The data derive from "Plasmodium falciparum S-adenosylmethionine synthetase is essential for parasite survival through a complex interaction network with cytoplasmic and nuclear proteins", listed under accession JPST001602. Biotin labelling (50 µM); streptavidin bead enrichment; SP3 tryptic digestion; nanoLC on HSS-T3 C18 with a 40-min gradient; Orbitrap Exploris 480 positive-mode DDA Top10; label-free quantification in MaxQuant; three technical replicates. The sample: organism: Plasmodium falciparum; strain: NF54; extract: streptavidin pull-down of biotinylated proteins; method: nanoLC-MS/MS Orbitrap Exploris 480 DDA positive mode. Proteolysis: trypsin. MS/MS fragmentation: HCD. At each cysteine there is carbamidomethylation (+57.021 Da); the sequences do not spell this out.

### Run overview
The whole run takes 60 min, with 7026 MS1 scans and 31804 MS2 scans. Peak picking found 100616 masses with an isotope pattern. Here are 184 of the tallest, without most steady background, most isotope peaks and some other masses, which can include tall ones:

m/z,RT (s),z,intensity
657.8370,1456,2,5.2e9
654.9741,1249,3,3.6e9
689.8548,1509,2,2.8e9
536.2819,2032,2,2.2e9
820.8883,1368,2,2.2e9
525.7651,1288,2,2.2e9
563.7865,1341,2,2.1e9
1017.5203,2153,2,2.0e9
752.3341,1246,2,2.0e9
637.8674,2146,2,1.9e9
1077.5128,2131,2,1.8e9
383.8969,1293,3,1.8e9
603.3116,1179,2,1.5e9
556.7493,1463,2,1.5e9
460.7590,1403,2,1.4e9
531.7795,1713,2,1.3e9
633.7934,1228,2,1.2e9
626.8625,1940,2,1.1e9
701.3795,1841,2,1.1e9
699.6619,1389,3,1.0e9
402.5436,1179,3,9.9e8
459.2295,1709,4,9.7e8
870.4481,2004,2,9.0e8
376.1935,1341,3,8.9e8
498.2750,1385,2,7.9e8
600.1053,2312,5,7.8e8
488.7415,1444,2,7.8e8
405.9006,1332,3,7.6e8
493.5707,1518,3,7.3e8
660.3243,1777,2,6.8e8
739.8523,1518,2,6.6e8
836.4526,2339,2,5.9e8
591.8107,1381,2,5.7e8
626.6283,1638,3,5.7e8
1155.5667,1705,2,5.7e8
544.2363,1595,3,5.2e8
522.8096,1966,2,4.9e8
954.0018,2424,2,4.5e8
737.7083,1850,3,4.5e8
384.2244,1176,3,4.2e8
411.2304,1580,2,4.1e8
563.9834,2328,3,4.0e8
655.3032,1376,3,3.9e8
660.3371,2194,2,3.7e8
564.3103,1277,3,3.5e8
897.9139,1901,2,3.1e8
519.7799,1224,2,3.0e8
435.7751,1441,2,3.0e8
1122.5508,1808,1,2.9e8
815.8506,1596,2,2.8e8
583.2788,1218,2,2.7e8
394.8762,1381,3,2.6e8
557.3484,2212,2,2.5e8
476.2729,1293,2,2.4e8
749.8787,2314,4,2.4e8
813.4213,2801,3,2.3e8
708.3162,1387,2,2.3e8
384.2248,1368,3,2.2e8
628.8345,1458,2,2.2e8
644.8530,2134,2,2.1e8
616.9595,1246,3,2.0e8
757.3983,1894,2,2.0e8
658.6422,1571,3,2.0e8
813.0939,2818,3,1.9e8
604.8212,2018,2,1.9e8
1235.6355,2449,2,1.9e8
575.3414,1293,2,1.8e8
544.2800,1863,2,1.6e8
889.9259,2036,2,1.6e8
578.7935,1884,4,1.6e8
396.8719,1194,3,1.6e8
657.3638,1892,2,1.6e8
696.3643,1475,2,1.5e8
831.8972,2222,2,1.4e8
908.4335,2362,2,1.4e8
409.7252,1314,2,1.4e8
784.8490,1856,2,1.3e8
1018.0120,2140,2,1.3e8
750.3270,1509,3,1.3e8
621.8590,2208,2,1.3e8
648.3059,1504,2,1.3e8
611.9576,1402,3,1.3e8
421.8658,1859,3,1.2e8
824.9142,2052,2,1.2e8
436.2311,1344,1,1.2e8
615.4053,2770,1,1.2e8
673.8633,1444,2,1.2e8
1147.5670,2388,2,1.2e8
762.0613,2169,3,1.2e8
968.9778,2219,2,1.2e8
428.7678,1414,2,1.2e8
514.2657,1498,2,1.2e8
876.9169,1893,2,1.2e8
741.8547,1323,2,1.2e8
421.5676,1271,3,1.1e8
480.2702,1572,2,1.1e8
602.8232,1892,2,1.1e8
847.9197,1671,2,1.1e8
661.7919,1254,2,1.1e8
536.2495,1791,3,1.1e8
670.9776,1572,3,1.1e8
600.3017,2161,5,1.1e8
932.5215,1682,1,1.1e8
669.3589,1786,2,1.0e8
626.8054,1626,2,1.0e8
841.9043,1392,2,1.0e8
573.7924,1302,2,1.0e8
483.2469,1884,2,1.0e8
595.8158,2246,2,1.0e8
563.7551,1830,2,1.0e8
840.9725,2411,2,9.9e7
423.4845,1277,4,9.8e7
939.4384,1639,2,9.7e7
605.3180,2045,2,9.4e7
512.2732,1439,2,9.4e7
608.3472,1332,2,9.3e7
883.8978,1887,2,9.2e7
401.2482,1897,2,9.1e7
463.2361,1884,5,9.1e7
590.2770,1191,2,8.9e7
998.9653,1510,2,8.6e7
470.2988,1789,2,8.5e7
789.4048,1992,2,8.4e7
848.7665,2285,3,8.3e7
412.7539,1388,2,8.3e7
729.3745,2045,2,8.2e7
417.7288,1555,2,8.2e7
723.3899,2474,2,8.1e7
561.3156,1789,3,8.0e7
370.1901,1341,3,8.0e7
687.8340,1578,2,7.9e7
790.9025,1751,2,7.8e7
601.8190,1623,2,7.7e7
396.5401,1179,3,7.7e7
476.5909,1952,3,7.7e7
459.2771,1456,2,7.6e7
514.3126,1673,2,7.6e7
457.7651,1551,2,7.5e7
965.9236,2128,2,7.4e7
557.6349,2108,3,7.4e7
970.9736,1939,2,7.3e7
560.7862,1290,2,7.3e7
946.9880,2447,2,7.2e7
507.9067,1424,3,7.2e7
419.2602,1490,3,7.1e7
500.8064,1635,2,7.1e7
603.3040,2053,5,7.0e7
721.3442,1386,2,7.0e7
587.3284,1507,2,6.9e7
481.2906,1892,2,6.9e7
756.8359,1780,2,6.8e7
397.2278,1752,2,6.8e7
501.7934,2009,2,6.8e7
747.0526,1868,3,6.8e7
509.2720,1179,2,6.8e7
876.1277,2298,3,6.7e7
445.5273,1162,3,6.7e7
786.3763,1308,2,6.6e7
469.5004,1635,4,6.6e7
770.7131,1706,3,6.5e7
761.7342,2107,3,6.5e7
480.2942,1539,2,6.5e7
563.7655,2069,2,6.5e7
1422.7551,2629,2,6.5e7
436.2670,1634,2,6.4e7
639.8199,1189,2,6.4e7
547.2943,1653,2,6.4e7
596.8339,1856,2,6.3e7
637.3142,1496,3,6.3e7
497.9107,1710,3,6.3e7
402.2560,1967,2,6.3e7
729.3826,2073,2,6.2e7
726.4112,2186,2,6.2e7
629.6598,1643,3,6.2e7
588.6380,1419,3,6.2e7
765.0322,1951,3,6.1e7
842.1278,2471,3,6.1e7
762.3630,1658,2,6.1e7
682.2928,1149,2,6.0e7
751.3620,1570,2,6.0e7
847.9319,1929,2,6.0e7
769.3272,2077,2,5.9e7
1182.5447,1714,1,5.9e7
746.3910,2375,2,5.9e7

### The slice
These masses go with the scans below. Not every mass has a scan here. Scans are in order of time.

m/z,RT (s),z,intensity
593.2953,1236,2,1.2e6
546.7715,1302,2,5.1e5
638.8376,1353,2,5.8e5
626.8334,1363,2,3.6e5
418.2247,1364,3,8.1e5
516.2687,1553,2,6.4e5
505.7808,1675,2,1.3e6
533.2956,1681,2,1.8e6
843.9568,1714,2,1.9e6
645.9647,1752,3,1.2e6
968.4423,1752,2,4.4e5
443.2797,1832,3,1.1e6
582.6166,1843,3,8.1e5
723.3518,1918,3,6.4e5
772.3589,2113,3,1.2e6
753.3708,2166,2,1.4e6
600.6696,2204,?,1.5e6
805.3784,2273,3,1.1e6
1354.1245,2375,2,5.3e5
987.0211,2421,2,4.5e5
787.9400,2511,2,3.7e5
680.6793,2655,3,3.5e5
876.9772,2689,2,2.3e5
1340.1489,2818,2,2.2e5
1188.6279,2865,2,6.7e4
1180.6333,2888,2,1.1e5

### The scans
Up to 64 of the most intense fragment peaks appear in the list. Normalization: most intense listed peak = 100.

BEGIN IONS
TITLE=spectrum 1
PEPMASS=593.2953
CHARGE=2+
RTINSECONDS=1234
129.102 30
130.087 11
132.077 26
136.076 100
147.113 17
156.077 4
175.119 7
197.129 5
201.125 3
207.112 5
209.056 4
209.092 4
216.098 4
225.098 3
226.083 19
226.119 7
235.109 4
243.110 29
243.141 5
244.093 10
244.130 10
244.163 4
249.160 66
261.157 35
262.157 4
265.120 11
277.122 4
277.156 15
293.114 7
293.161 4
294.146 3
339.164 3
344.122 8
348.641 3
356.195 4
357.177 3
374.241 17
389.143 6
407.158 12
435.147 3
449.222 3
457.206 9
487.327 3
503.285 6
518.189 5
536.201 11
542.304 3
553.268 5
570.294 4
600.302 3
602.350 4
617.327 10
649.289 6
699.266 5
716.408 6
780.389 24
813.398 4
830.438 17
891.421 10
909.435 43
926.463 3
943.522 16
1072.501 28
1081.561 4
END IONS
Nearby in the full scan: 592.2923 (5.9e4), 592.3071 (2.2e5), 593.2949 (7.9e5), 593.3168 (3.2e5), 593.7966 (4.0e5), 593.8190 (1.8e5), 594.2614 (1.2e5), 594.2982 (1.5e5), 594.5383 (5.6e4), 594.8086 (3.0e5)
Proposed sequence: IYEYNEINK [almost certain, 99%]
Annotation: y1-H2O 129.102, y1-NH3 130.087, immonium Y 136.076, y1 147.113, internal NE-CO 216.098, internal NE-H2O 226.083, y4-H2O++ 243.141, internal NE 244.093, y2-NH3 244.130, a2 249.160, y2 261.157, internal YE-CO 265.120, b2 277.156, internal YE 293.114, internal NEI 357.177, y3 374.241, internal EYN 407.158, y4 503.285, internal EYNE 536.201, y5-NH3 600.302, y5 617.327, y6 780.389, y7-H2O 891.421, y7 909.435, y8 1072.501
Likely interfering peptide: NQINNDLINK, charge 2, m/z 593.32; its peaks: b2 243.110, b3 356.195, y4 487.327, y5 602.350, y7 830.438, y8 943.522

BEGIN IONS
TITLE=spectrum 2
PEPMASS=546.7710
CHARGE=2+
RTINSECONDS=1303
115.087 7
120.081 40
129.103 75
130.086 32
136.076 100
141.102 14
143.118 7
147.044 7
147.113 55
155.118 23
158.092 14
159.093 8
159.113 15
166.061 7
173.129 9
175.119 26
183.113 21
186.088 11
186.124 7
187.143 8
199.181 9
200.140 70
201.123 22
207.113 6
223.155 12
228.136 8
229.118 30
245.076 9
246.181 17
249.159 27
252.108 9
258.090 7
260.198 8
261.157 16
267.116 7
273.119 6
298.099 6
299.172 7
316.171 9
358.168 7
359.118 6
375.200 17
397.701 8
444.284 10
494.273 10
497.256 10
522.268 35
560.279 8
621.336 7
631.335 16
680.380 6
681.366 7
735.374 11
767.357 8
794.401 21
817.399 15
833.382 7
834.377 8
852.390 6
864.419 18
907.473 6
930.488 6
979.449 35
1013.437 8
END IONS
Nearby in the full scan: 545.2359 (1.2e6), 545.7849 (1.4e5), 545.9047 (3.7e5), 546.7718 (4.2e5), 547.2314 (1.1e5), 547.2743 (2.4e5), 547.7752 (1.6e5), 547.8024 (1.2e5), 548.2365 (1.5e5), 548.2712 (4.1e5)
Proposed sequence: IDENVFNNK [almost certain, 99%]
Annotation: immonium F 120.081, y1-H2O 129.103, y1-NH3 130.086, y1 147.113, a2 201.123, b2 229.118, y2 261.157, y3-NH3 358.168, internal DEN 359.118, y3 375.200, y4 522.268, y5 621.336, y6 735.374, y7 864.419, y8 979.449

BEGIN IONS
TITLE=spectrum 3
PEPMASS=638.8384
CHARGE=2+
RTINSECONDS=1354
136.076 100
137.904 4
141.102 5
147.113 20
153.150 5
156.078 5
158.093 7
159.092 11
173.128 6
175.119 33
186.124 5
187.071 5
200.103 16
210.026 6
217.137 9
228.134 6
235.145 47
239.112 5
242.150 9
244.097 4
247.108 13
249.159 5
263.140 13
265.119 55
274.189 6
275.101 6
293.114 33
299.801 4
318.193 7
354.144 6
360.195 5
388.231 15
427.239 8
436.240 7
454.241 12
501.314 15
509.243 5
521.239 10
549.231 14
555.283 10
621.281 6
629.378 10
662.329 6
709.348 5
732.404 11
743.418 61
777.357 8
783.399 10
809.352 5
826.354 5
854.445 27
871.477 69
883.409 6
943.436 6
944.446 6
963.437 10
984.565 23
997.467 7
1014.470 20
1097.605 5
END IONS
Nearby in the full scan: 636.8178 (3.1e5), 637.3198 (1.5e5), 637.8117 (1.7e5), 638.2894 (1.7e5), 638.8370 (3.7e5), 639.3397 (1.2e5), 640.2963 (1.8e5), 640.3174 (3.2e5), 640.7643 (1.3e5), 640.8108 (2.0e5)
Proposed sequence: EYIQNQINVR [almost certain, 99%]
Annotation: immonium Y 136.076, y1-NH3 158.093, y1 175.119, internal IN 228.134, internal IQ 242.150, a2 265.119, y2 274.189, b2-H2O 275.101, b2 293.114, y3 388.231, y7++ 436.240, y4 501.314, y5 629.378, y6 743.418, y7-NH3 854.445, y7 871.477, y8 984.565

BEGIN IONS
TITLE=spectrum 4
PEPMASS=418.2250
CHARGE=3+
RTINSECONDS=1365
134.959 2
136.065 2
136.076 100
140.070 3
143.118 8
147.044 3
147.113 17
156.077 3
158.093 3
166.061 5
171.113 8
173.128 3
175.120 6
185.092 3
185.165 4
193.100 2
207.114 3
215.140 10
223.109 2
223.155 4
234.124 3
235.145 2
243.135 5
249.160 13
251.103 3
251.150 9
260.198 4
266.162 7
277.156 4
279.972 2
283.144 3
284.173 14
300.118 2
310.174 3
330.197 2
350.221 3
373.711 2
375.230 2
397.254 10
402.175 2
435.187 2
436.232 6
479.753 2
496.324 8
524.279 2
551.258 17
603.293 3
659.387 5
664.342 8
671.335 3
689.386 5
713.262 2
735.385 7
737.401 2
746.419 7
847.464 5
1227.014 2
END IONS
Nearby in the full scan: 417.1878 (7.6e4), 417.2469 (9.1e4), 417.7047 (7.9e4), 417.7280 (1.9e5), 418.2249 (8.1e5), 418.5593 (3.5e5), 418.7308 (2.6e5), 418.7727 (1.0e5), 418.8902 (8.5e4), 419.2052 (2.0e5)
Proposed sequence: YLETSYVIHK [almost certain, 99%]
Annotation: immonium Y 136.076, y1 147.113, internal LE-CO 215.140, internal SY-CO 223.109, internal IH-CO 223.155, internal LE 243.135, a2 249.160, internal SY 251.103, internal IH 251.150, y2-H2O 266.162, b2 277.156, y2 284.173, y5++ 330.197, internal VIH 350.221, y6++ 373.711, y3 397.254, y8-H2O++ 479.753, y4 496.324, y5 659.387, y6 746.419, y7 847.464

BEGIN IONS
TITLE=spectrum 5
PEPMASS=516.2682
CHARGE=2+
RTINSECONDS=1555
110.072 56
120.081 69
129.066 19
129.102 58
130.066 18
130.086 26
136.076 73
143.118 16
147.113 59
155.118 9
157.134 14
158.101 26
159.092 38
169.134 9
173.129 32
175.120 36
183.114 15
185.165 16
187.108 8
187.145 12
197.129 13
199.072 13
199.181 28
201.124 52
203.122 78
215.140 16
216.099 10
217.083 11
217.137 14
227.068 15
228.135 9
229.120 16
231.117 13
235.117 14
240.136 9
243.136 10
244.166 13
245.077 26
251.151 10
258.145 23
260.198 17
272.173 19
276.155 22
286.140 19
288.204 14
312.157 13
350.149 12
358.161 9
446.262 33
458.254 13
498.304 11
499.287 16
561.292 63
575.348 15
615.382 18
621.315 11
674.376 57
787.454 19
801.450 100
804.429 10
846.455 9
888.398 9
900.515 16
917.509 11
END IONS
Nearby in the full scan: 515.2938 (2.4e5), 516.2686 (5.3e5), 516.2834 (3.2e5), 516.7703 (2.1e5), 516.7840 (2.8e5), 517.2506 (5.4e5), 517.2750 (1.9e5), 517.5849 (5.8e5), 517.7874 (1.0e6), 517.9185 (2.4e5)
Proposed sequence: EDIIDGIEK [almost certain, 99%]
Annotation: y1-H2O 129.102, y1-NH3 130.086, y1 147.113, a2 217.083, b2-H2O 227.068, b2 245.077, y2-H2O 258.145, y2 276.155, internal IDG 286.140, b3 358.161, y4 446.262, y5 561.292, y6 674.376, y7 787.454

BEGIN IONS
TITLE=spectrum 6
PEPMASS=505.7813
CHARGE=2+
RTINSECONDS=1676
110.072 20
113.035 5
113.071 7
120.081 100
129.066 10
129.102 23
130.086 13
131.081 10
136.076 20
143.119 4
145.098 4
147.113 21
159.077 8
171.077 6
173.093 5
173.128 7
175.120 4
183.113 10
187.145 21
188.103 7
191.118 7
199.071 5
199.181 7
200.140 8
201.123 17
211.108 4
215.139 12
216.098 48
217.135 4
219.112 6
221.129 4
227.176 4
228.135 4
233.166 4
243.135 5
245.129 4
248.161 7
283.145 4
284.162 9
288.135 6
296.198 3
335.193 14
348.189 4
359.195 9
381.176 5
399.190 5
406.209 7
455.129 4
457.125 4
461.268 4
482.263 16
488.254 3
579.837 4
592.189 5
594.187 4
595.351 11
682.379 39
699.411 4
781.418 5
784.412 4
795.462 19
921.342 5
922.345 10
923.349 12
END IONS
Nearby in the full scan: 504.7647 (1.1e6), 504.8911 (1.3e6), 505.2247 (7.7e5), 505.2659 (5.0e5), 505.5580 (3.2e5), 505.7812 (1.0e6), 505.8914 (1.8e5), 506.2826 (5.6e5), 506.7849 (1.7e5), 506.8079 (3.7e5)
Proposed sequence: TNISIFSTK [almost certain, 99%]
Annotation: immonium F 120.081, y1-H2O 129.102, y1-NH3 130.086, y1 147.113, internal IS-CO 173.128, internal IS-H2O 183.113, a2 188.103, b2-NH3 199.071, internal NI-CO 200.140, internal IS 201.123, b2 216.098, internal NI 228.135, y2 248.161, y3 335.193, b4-NH3 399.190, y4 482.263, y5 595.351, y6 682.379, y7 795.462

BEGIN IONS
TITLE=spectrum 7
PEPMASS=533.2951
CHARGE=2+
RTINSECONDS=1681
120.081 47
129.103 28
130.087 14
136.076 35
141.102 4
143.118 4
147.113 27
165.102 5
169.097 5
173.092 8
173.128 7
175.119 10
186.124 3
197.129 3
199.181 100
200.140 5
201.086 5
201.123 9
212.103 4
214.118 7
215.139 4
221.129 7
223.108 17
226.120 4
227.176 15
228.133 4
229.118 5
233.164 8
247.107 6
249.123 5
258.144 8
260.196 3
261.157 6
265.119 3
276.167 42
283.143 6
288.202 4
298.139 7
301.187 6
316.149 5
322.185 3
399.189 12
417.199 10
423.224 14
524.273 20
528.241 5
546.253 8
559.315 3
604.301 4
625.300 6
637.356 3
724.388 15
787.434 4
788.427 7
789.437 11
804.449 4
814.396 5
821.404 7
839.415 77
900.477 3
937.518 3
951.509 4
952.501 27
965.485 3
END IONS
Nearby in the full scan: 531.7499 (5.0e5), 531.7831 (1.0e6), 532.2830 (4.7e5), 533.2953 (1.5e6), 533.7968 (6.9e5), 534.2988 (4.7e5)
Proposed sequence: IIDSITFEK [almost certain, 99%]
Annotation: immonium F 120.081, y1-H2O 129.103, y1-NH3 130.087, y1 147.113, internal SI-CO 173.128, internal IT-H2O 197.129, a2 199.181, internal SI 201.123, internal IT 215.139, internal TF-CO 221.129, b2 227.176, internal ID 229.118, internal TF 249.123, y2-H2O 258.144, internal IDS-H2O 298.139, internal IDS 316.149, internal DSIT 417.199, y3 423.224, y4 524.273, y5 637.356, y6 724.388, y7-H2O 821.404, y7 839.415, y8 952.501

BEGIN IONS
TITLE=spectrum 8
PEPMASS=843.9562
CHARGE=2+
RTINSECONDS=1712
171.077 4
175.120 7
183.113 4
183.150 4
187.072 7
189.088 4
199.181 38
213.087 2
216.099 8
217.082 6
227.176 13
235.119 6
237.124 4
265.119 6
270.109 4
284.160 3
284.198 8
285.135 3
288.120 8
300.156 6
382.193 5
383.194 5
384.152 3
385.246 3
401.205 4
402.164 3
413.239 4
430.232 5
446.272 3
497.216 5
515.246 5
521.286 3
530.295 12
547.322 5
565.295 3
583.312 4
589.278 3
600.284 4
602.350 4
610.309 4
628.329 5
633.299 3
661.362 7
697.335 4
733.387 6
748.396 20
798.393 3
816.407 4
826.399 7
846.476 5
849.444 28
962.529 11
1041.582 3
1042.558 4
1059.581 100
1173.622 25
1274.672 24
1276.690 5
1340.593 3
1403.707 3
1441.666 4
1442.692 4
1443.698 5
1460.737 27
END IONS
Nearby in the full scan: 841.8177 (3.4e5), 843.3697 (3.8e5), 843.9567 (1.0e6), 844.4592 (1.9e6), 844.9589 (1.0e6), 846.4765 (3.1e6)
Proposed sequence: LIGETNPLTSNTGTIR [almost certain, 99%]
Annotation: internal TS-H2O 171.077, y1 175.120, internal GE 187.072, internal TS 189.088, a2 199.181, internal TN 216.099, b2 227.176, internal GET-H2O 270.109, b3 284.198, internal GET 288.120, internal IGE 300.156, a4 385.246, internal IGET 401.205, internal GETN 402.164, b4 413.239, y4 446.272, y10-H2O++ 521.286, y10++ 530.295, y5 547.322, b6 628.329, y6 661.362, y7 748.396, y8 849.444, y9 962.529, y10-H2O 1041.582, y10-NH3 1042.558, y10 1059.581, y11 1173.622, y12 1274.672, y13 1403.707, y14-NH3 1443.698, y14 1460.737

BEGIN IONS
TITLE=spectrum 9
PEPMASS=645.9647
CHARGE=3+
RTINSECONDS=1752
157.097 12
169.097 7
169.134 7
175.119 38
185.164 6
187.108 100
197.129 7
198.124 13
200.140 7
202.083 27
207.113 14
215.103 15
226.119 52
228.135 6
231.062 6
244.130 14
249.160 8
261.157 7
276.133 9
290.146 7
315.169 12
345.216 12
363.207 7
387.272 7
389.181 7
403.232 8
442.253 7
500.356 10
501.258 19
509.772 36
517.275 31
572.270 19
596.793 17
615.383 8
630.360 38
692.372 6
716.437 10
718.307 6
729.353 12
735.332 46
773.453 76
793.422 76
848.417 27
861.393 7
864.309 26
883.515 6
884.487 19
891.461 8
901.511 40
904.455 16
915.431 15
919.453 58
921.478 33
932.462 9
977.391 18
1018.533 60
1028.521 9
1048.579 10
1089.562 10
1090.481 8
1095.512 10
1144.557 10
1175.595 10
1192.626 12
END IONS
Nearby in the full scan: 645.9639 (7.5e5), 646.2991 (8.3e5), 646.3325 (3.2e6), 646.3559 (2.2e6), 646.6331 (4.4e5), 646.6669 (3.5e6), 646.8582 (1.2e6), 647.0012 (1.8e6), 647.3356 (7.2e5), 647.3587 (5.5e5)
Proposed sequence: DVDDTSQFLWHETTNK [highly likely, 90%]
Annotation: a2 187.108, b2 215.103, y2-NH3 244.130, y2 261.157, y6 729.353, y14++ 861.393, y7 915.431, y8 1028.521, y9 1175.595
Likely interfering peptide: KGEEQYLAPQYLNIDR, charge 3, m/z 646.33; its peaks: y1 175.119, y2 290.146, b3 315.169, y3 403.232, y4 517.275, b5 572.270, y5 630.360, b6 735.332, y6 793.422, b7 848.417, b8 919.453, y7 921.478, y8 1018.533, b10 1144.557

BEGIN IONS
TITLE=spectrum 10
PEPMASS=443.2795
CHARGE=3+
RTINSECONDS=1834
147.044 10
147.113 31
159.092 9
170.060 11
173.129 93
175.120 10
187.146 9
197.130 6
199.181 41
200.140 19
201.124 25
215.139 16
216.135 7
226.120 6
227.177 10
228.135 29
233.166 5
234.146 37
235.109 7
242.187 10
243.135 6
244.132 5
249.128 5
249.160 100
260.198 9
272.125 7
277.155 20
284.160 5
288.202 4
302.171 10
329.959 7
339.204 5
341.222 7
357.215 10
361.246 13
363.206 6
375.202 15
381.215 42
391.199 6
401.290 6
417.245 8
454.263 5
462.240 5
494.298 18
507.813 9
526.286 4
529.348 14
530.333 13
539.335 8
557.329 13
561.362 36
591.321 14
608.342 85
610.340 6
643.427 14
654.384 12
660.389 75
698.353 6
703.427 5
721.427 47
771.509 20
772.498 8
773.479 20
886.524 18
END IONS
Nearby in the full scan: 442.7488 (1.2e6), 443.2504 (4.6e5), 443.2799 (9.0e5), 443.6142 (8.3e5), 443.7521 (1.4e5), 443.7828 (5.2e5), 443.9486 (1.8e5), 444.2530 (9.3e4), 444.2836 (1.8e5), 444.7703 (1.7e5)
Proposed sequence: TVIKDPISLTIK [almost certain, 99%]
Annotation: y1 147.113, a2 173.129, b2 201.124, y2-H2O 242.187, y2 260.198, internal SLT-H2O 284.160, internal SLT 302.171, internal IKD 357.215, y3 361.246, y9++ 507.813, b5 557.329, y5 561.362, b6 654.384, y7 771.509, y8 886.524

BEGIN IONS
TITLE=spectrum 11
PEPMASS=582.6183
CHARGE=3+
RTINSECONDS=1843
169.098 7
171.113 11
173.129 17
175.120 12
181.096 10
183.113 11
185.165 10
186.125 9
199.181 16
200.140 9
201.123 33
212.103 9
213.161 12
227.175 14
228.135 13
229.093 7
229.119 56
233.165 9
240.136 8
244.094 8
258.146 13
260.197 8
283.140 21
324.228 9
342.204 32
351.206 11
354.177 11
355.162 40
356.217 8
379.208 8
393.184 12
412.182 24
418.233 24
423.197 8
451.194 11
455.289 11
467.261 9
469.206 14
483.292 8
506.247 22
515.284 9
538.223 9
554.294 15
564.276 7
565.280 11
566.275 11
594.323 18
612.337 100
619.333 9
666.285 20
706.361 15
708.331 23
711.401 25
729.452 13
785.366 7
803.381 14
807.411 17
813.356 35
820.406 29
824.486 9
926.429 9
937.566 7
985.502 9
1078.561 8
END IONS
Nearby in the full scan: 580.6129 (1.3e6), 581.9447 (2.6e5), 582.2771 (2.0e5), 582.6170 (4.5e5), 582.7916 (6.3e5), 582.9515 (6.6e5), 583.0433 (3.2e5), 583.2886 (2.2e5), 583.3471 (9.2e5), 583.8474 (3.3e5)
Proposed sequence: N[Deamidated]GLHDQFLNSITEEK [highly likely, 95%]
Annotation: b4++ 212.103, a3 258.146, b4 423.197, y4 506.247, b5 538.223, y5 619.333, b6 666.285, y6 706.361, y7-NH3 803.381, b7 813.356, y7 820.406, b8 926.429

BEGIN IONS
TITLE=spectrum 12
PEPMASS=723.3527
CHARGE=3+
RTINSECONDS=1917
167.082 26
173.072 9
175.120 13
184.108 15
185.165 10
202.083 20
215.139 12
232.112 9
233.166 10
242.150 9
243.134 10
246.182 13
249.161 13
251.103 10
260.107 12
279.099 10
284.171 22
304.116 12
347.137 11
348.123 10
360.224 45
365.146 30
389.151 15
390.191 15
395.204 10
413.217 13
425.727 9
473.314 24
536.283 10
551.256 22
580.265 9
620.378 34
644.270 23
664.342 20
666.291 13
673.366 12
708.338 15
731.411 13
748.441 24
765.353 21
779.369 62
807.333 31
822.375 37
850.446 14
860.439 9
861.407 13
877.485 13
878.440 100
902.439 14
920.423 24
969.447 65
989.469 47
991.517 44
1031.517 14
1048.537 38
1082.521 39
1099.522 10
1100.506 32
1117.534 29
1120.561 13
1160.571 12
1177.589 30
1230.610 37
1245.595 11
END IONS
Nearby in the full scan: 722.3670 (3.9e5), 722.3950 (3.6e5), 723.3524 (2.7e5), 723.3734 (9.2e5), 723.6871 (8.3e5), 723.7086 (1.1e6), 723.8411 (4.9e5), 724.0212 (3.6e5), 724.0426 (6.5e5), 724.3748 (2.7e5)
Proposed sequence: QMVSTDYIIQSNDFIEHK [highly likely, 90%]
Annotation: a2 232.112, b2 260.107, y2 284.171, internal STD 304.116, y3-H2O 395.204, y3 413.217, b6-H2O 644.270, y5 673.366, b7-H2O 807.333, y7 902.439, b8-H2O 920.423, y8 989.469, y9-H2O 1099.522, y9-NH3 1100.506, y9 1117.534, y10 1230.610

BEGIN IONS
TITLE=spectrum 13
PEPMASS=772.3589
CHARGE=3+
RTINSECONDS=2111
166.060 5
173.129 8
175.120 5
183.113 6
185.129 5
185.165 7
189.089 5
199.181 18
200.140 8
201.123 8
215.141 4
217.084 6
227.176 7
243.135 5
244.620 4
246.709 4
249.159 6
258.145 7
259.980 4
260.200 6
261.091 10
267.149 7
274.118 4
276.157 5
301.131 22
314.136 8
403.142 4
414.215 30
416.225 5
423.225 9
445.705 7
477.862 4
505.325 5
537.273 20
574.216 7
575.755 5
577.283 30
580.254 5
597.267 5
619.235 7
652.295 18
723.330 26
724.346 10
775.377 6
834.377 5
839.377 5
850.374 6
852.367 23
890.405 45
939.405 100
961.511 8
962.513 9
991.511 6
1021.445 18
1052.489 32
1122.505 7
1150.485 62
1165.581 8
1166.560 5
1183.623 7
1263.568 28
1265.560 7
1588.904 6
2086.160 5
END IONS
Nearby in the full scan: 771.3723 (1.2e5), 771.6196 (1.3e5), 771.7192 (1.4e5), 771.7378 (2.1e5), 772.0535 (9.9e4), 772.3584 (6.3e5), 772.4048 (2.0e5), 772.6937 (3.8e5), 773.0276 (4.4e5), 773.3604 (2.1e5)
Proposed sequence: YHIYPTDMELISEADNFEK [almost certain, 99%]
Annotation: internal IS-CO 173.129, internal IS-H2O 183.113, internal TD-CO 189.089, internal LI-CO 199.181, internal IS 201.123, internal EL-CO 215.141, internal TD 217.084, internal LI 227.176, internal EL 243.135, y2-H2O 258.145, internal ME 261.091, y2 276.157, b2 301.131, internal PTD 314.136, b3 414.215, y3 423.225, b7++ 445.705, y4 537.273, internal PTDME 574.216, b9++ 575.755, b4 577.283, y5 652.295, y6 723.330, b6 775.377, y7 852.367, b7 890.405, y8 939.405, b8 1021.445, y9 1052.489, b9 1150.485, y10 1165.581, b10 1263.568

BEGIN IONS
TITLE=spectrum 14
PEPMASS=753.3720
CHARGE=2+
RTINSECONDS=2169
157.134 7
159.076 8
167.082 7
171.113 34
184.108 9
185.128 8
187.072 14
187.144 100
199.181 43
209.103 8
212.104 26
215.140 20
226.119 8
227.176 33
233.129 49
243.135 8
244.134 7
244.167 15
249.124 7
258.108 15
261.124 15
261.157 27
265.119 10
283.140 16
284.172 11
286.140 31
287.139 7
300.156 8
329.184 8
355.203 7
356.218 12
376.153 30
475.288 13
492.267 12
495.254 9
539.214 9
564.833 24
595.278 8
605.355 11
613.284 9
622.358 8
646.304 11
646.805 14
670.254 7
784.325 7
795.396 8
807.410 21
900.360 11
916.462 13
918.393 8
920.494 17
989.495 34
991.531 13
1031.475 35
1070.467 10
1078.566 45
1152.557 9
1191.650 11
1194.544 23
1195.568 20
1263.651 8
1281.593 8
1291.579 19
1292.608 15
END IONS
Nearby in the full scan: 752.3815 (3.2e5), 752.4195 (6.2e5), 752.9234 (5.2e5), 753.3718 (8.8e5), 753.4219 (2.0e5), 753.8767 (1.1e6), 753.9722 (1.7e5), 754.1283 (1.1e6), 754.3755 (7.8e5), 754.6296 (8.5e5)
Proposed sequence: TLPYDYMFTINK [almost certain, 99%]
Annotation: a2 187.144, b2 215.140, y2-NH3 244.134, y2 261.157, internal TIN 329.184, internal PYD 376.153, y4 475.288, internal PYDY 539.214, y5 622.358, y10++ 646.304, y10++ 13C 646.805, internal PYDYM 670.254, y7 916.462, b8 1031.475, y9 1194.544
Likely interfering peptide: VADALTNAVAHVDDM[Oxidation]PNALSALSDLHAHK, charge 4, m/z 753.88; its peaks: b2 171.113, y2 284.172, b3 286.140, y4 492.267, y5 605.355, y7 807.410, y8 920.494, y9 991.531, y10 1078.566, y11 1191.650

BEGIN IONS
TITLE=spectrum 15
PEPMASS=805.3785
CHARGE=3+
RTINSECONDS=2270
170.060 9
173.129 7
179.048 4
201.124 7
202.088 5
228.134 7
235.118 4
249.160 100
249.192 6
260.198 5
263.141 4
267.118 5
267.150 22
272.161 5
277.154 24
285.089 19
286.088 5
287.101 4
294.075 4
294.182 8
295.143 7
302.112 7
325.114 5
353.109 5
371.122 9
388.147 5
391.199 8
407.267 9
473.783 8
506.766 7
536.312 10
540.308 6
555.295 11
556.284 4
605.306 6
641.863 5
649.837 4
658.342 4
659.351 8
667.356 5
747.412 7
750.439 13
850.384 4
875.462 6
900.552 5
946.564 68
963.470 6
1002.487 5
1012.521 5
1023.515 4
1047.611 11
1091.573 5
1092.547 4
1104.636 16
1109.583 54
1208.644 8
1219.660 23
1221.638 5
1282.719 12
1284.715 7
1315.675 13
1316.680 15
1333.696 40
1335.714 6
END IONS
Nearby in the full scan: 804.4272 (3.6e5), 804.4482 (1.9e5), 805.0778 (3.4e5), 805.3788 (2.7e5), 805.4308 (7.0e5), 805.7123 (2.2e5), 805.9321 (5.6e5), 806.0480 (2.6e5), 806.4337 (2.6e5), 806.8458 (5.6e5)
Proposed sequence: WDEGDFDNNLVPHQLENMIK [highly likely, 90%]
Annotation: y2 260.198, b2 302.112, y8++ 506.766, y9++ 555.295, y6 747.412, y7 875.462, y8 1012.521, y9-H2O 1091.573, y9-NH3 1092.547, y9 1109.583, y10 1208.644

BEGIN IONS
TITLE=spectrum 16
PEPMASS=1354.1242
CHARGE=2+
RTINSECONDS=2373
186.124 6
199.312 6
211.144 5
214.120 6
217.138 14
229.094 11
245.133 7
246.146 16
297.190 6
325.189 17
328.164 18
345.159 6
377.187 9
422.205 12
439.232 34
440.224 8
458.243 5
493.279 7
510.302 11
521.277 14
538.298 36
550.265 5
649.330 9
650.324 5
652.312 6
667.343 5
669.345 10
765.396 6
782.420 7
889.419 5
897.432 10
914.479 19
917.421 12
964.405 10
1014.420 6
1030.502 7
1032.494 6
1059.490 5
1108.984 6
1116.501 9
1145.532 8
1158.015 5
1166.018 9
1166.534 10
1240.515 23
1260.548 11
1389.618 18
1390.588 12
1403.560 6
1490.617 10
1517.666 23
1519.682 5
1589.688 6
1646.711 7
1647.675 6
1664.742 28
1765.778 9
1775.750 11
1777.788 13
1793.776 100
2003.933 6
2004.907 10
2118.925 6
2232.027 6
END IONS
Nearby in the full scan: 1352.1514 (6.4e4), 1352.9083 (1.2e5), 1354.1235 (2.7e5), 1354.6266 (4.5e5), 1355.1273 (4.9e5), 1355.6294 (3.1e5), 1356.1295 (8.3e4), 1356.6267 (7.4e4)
Proposed sequence: FGVSYPEHLDDEQFEPLNNVMLN [almost certain, 99%]
Annotation: internal NV-CO 186.124, internal PL 211.144, internal NV 214.120, internal ML-CO 217.138, internal NN 229.094, internal ML 245.133, y2 246.146, internal PLN 325.189, internal NNV 328.164, internal NVM 345.159, y3 377.187, internal PLNN 439.232, y4-H2O 458.243, internal PLNNV 538.298, internal PLNNVM 669.345, a8 889.419, y8 914.479, b8 917.421, b9 1030.502, b18++ 1059.490, b19++ 1116.501, b10 1145.532, b20++ 1166.018, b11 1260.548, b12 1389.618, b13 1517.666, b14-H2O 1646.711, b14 1664.742, a15 1765.778, b15-H2O 1775.750, b15 1793.776, b17 2003.933, b19 2232.027

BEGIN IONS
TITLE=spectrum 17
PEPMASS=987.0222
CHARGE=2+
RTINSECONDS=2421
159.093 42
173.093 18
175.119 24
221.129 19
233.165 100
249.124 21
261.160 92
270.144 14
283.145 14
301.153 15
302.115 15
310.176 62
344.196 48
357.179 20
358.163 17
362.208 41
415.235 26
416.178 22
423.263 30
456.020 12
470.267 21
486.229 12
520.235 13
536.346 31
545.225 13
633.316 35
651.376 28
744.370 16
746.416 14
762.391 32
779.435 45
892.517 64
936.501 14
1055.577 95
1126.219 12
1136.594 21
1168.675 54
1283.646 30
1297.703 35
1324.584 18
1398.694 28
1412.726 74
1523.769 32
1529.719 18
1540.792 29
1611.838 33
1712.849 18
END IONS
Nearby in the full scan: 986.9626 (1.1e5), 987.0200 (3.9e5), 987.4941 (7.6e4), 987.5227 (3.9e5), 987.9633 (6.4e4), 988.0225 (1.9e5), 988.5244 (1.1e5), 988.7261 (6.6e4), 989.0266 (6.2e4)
Proposed sequence: IFTAQDELYIQDIIYK [almost certain, 99%]
Annotation: internal TA 173.093, internal FT-CO 221.129, a2 233.165, internal FT 249.124, b2 261.160, internal TAQ 301.153, y2 310.176, b3-H2O 344.196, internal IQD 357.179, internal DEL 358.163, b3 362.208, b4-H2O 415.235, internal TAQD 416.178, y3 423.263, y4 536.346, y5 651.376, y6-NH3 762.391, y6 779.435, y7 892.517, y8 1055.577, y9 1168.675, y10 1297.703, y11 1412.726, y12-NH3 1523.769, y12 1540.792, y13 1611.838, y14 1712.849

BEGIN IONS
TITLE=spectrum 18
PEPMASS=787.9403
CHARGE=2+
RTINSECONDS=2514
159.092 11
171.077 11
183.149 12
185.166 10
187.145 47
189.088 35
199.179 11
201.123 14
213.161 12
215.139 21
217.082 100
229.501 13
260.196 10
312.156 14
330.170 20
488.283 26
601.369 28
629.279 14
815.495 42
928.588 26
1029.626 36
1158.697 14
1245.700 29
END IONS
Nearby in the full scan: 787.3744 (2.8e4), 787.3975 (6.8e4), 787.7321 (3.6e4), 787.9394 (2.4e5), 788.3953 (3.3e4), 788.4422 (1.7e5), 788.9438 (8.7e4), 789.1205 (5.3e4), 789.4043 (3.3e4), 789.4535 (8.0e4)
Proposed sequence: SELSETLTILNNLK [almost certain, 99%]
Annotation: internal TL-CO 187.145, a2 189.088, internal LS 201.123, internal TL 215.139, b2 217.082, y2 260.196, b3-H2O 312.156, b3 330.170, y4 488.283, y5 601.369, b6-H2O 629.279, y7 815.495, y8 928.588, y9 1029.626, y11 1245.700

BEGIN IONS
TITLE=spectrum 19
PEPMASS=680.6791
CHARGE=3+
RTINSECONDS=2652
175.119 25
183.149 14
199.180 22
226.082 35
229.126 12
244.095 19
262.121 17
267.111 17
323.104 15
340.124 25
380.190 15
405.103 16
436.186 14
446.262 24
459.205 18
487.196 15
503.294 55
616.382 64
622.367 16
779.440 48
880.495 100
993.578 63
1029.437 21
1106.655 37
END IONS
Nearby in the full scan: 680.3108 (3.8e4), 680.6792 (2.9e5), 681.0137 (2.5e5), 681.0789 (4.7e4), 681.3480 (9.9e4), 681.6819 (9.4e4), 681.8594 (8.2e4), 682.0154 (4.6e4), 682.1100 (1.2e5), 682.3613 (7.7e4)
Proposed sequence: ENNFYEHLITYLNTLR [almost certain, 99%]
Annotation: y1 175.119, b2-H2O 226.082, b2 244.095, internal NF 262.121, internal EH 267.111, b3-H2O 340.124, b4-H2O 487.196, y4 503.294, y5 616.382, y10++ 622.367, y6 779.440, y7 880.495, y8 993.578, b8-H2O 1029.437, y9 1106.655

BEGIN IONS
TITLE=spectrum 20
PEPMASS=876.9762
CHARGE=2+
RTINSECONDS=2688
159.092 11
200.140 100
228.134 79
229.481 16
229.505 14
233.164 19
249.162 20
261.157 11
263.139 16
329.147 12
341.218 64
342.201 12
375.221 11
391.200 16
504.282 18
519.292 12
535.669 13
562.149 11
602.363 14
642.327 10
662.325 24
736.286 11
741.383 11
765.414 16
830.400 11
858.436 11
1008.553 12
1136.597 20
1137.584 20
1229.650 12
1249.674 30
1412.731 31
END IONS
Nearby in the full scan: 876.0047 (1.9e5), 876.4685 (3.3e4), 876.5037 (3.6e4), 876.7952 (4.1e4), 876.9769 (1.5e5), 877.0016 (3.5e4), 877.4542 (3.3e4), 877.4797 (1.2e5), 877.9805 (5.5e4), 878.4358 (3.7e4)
Proposed sequence: NILYIEELYNIVEK [highly likely, 90%]
Annotation: a2 200.140, b2 228.134, b3 341.218, internal IVE 342.201, y3 375.221, internal LYN 391.200, b4 504.282, y6 765.414, y10 1249.674, y11 1412.731

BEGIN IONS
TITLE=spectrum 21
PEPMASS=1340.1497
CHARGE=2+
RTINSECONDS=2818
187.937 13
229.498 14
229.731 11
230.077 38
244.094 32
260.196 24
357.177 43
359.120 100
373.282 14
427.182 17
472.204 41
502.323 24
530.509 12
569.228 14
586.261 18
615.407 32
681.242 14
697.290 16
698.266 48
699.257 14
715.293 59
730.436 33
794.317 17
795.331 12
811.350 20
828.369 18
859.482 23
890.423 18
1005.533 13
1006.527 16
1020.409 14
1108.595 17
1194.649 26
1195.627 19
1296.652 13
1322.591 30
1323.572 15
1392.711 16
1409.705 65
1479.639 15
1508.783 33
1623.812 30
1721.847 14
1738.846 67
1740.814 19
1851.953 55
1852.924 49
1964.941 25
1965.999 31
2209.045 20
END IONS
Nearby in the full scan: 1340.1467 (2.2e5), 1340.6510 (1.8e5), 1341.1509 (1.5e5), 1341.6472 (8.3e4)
Proposed sequence: DNEINELLDDVNTSTFEDIEIIK [almost certain, 99%]
Annotation: b2 230.077, internal NE 244.094, y2 260.196, internal NEI 357.177, b3 359.120, y3 373.282, b4 472.204, y4 502.323, b5-NH3 569.228, y5 615.407, b6-H2O 697.290, b6-NH3 698.266, b6 715.293, y6 730.436, b7-NH3 811.350, b7 828.369, y7 859.482, y12-NH3 1392.711, y12 1409.705, y13 1508.783, y14 1623.812, y15 1738.846, y16 1851.953

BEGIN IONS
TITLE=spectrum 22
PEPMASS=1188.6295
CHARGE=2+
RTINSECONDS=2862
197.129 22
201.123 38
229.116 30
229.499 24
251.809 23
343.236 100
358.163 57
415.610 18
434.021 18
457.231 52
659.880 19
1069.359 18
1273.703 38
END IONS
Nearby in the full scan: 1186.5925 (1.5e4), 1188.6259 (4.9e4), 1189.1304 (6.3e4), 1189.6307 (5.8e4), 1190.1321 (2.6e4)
Proposed sequence: DIEVLEGM[Oxidation]SLFAELSGNLVPVK [about even, 60%]; else something unlisted [about even, 40%]
Annotation: internal VP 197.129, a2 201.123, b2 229.116, y3 343.236, b3 358.163, b4 457.231

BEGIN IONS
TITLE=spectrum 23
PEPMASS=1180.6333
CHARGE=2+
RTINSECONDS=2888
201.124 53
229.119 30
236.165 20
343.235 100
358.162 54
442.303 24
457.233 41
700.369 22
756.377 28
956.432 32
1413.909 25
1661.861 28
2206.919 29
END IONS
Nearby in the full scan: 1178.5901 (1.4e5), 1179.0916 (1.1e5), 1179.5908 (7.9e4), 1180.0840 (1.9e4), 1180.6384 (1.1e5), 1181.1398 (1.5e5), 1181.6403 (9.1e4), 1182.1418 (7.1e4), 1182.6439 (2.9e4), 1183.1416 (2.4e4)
Proposed sequence: DIEVLEGMSLFAELSGNLVPVK [highly likely, 90%]
Annotation: a2 201.124, b2 229.119, y3 343.235, b3 358.162, y4 442.303, b4 457.233, b7 756.377

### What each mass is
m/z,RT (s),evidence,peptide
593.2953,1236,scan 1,IYEYNEINK
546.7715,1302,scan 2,IDENVFNNK
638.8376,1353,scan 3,EYIQNQINVR
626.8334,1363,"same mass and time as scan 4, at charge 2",YLETSYVIHK
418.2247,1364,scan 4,YLETSYVIHK
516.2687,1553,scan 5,EDIIDGIEK
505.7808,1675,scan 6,TNISIFSTK
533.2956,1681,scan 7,IIDSITFEK
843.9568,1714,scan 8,LIGETNPLTSNTGTIR
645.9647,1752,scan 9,DVDDTSQFLWHETTNK
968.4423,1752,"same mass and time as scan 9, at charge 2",DVDDTSQFLWHETTNK
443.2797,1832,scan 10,TVIKDPISLTIK
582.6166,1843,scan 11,N[Deamidated]GLHDQFLNSITEEK
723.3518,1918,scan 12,QMVSTDYIIQSNDFIEHK
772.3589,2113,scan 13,YHIYPTDMELISEADNFEK
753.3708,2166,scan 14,TLPYDYMFTINK
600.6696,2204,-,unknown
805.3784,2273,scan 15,WDEGDFDNNLVPHQLENMIK
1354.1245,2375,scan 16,FGVSYPEHLDDEQFEPLNNVMLN
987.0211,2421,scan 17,IFTAQDELYIQDIIYK
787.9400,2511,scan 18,SELSETLTILNNLK
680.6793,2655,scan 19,ENNFYEHLITYLNTLR
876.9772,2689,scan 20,NILYIEELYNIVEK
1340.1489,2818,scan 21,DNEINELLDDVNTSTFEDIEIIK
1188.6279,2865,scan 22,DIEVLEGM[Oxidation]SLFAELSGNLVPVK (uncertain)
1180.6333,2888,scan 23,DIEVLEGMSLFAELSGNLVPVK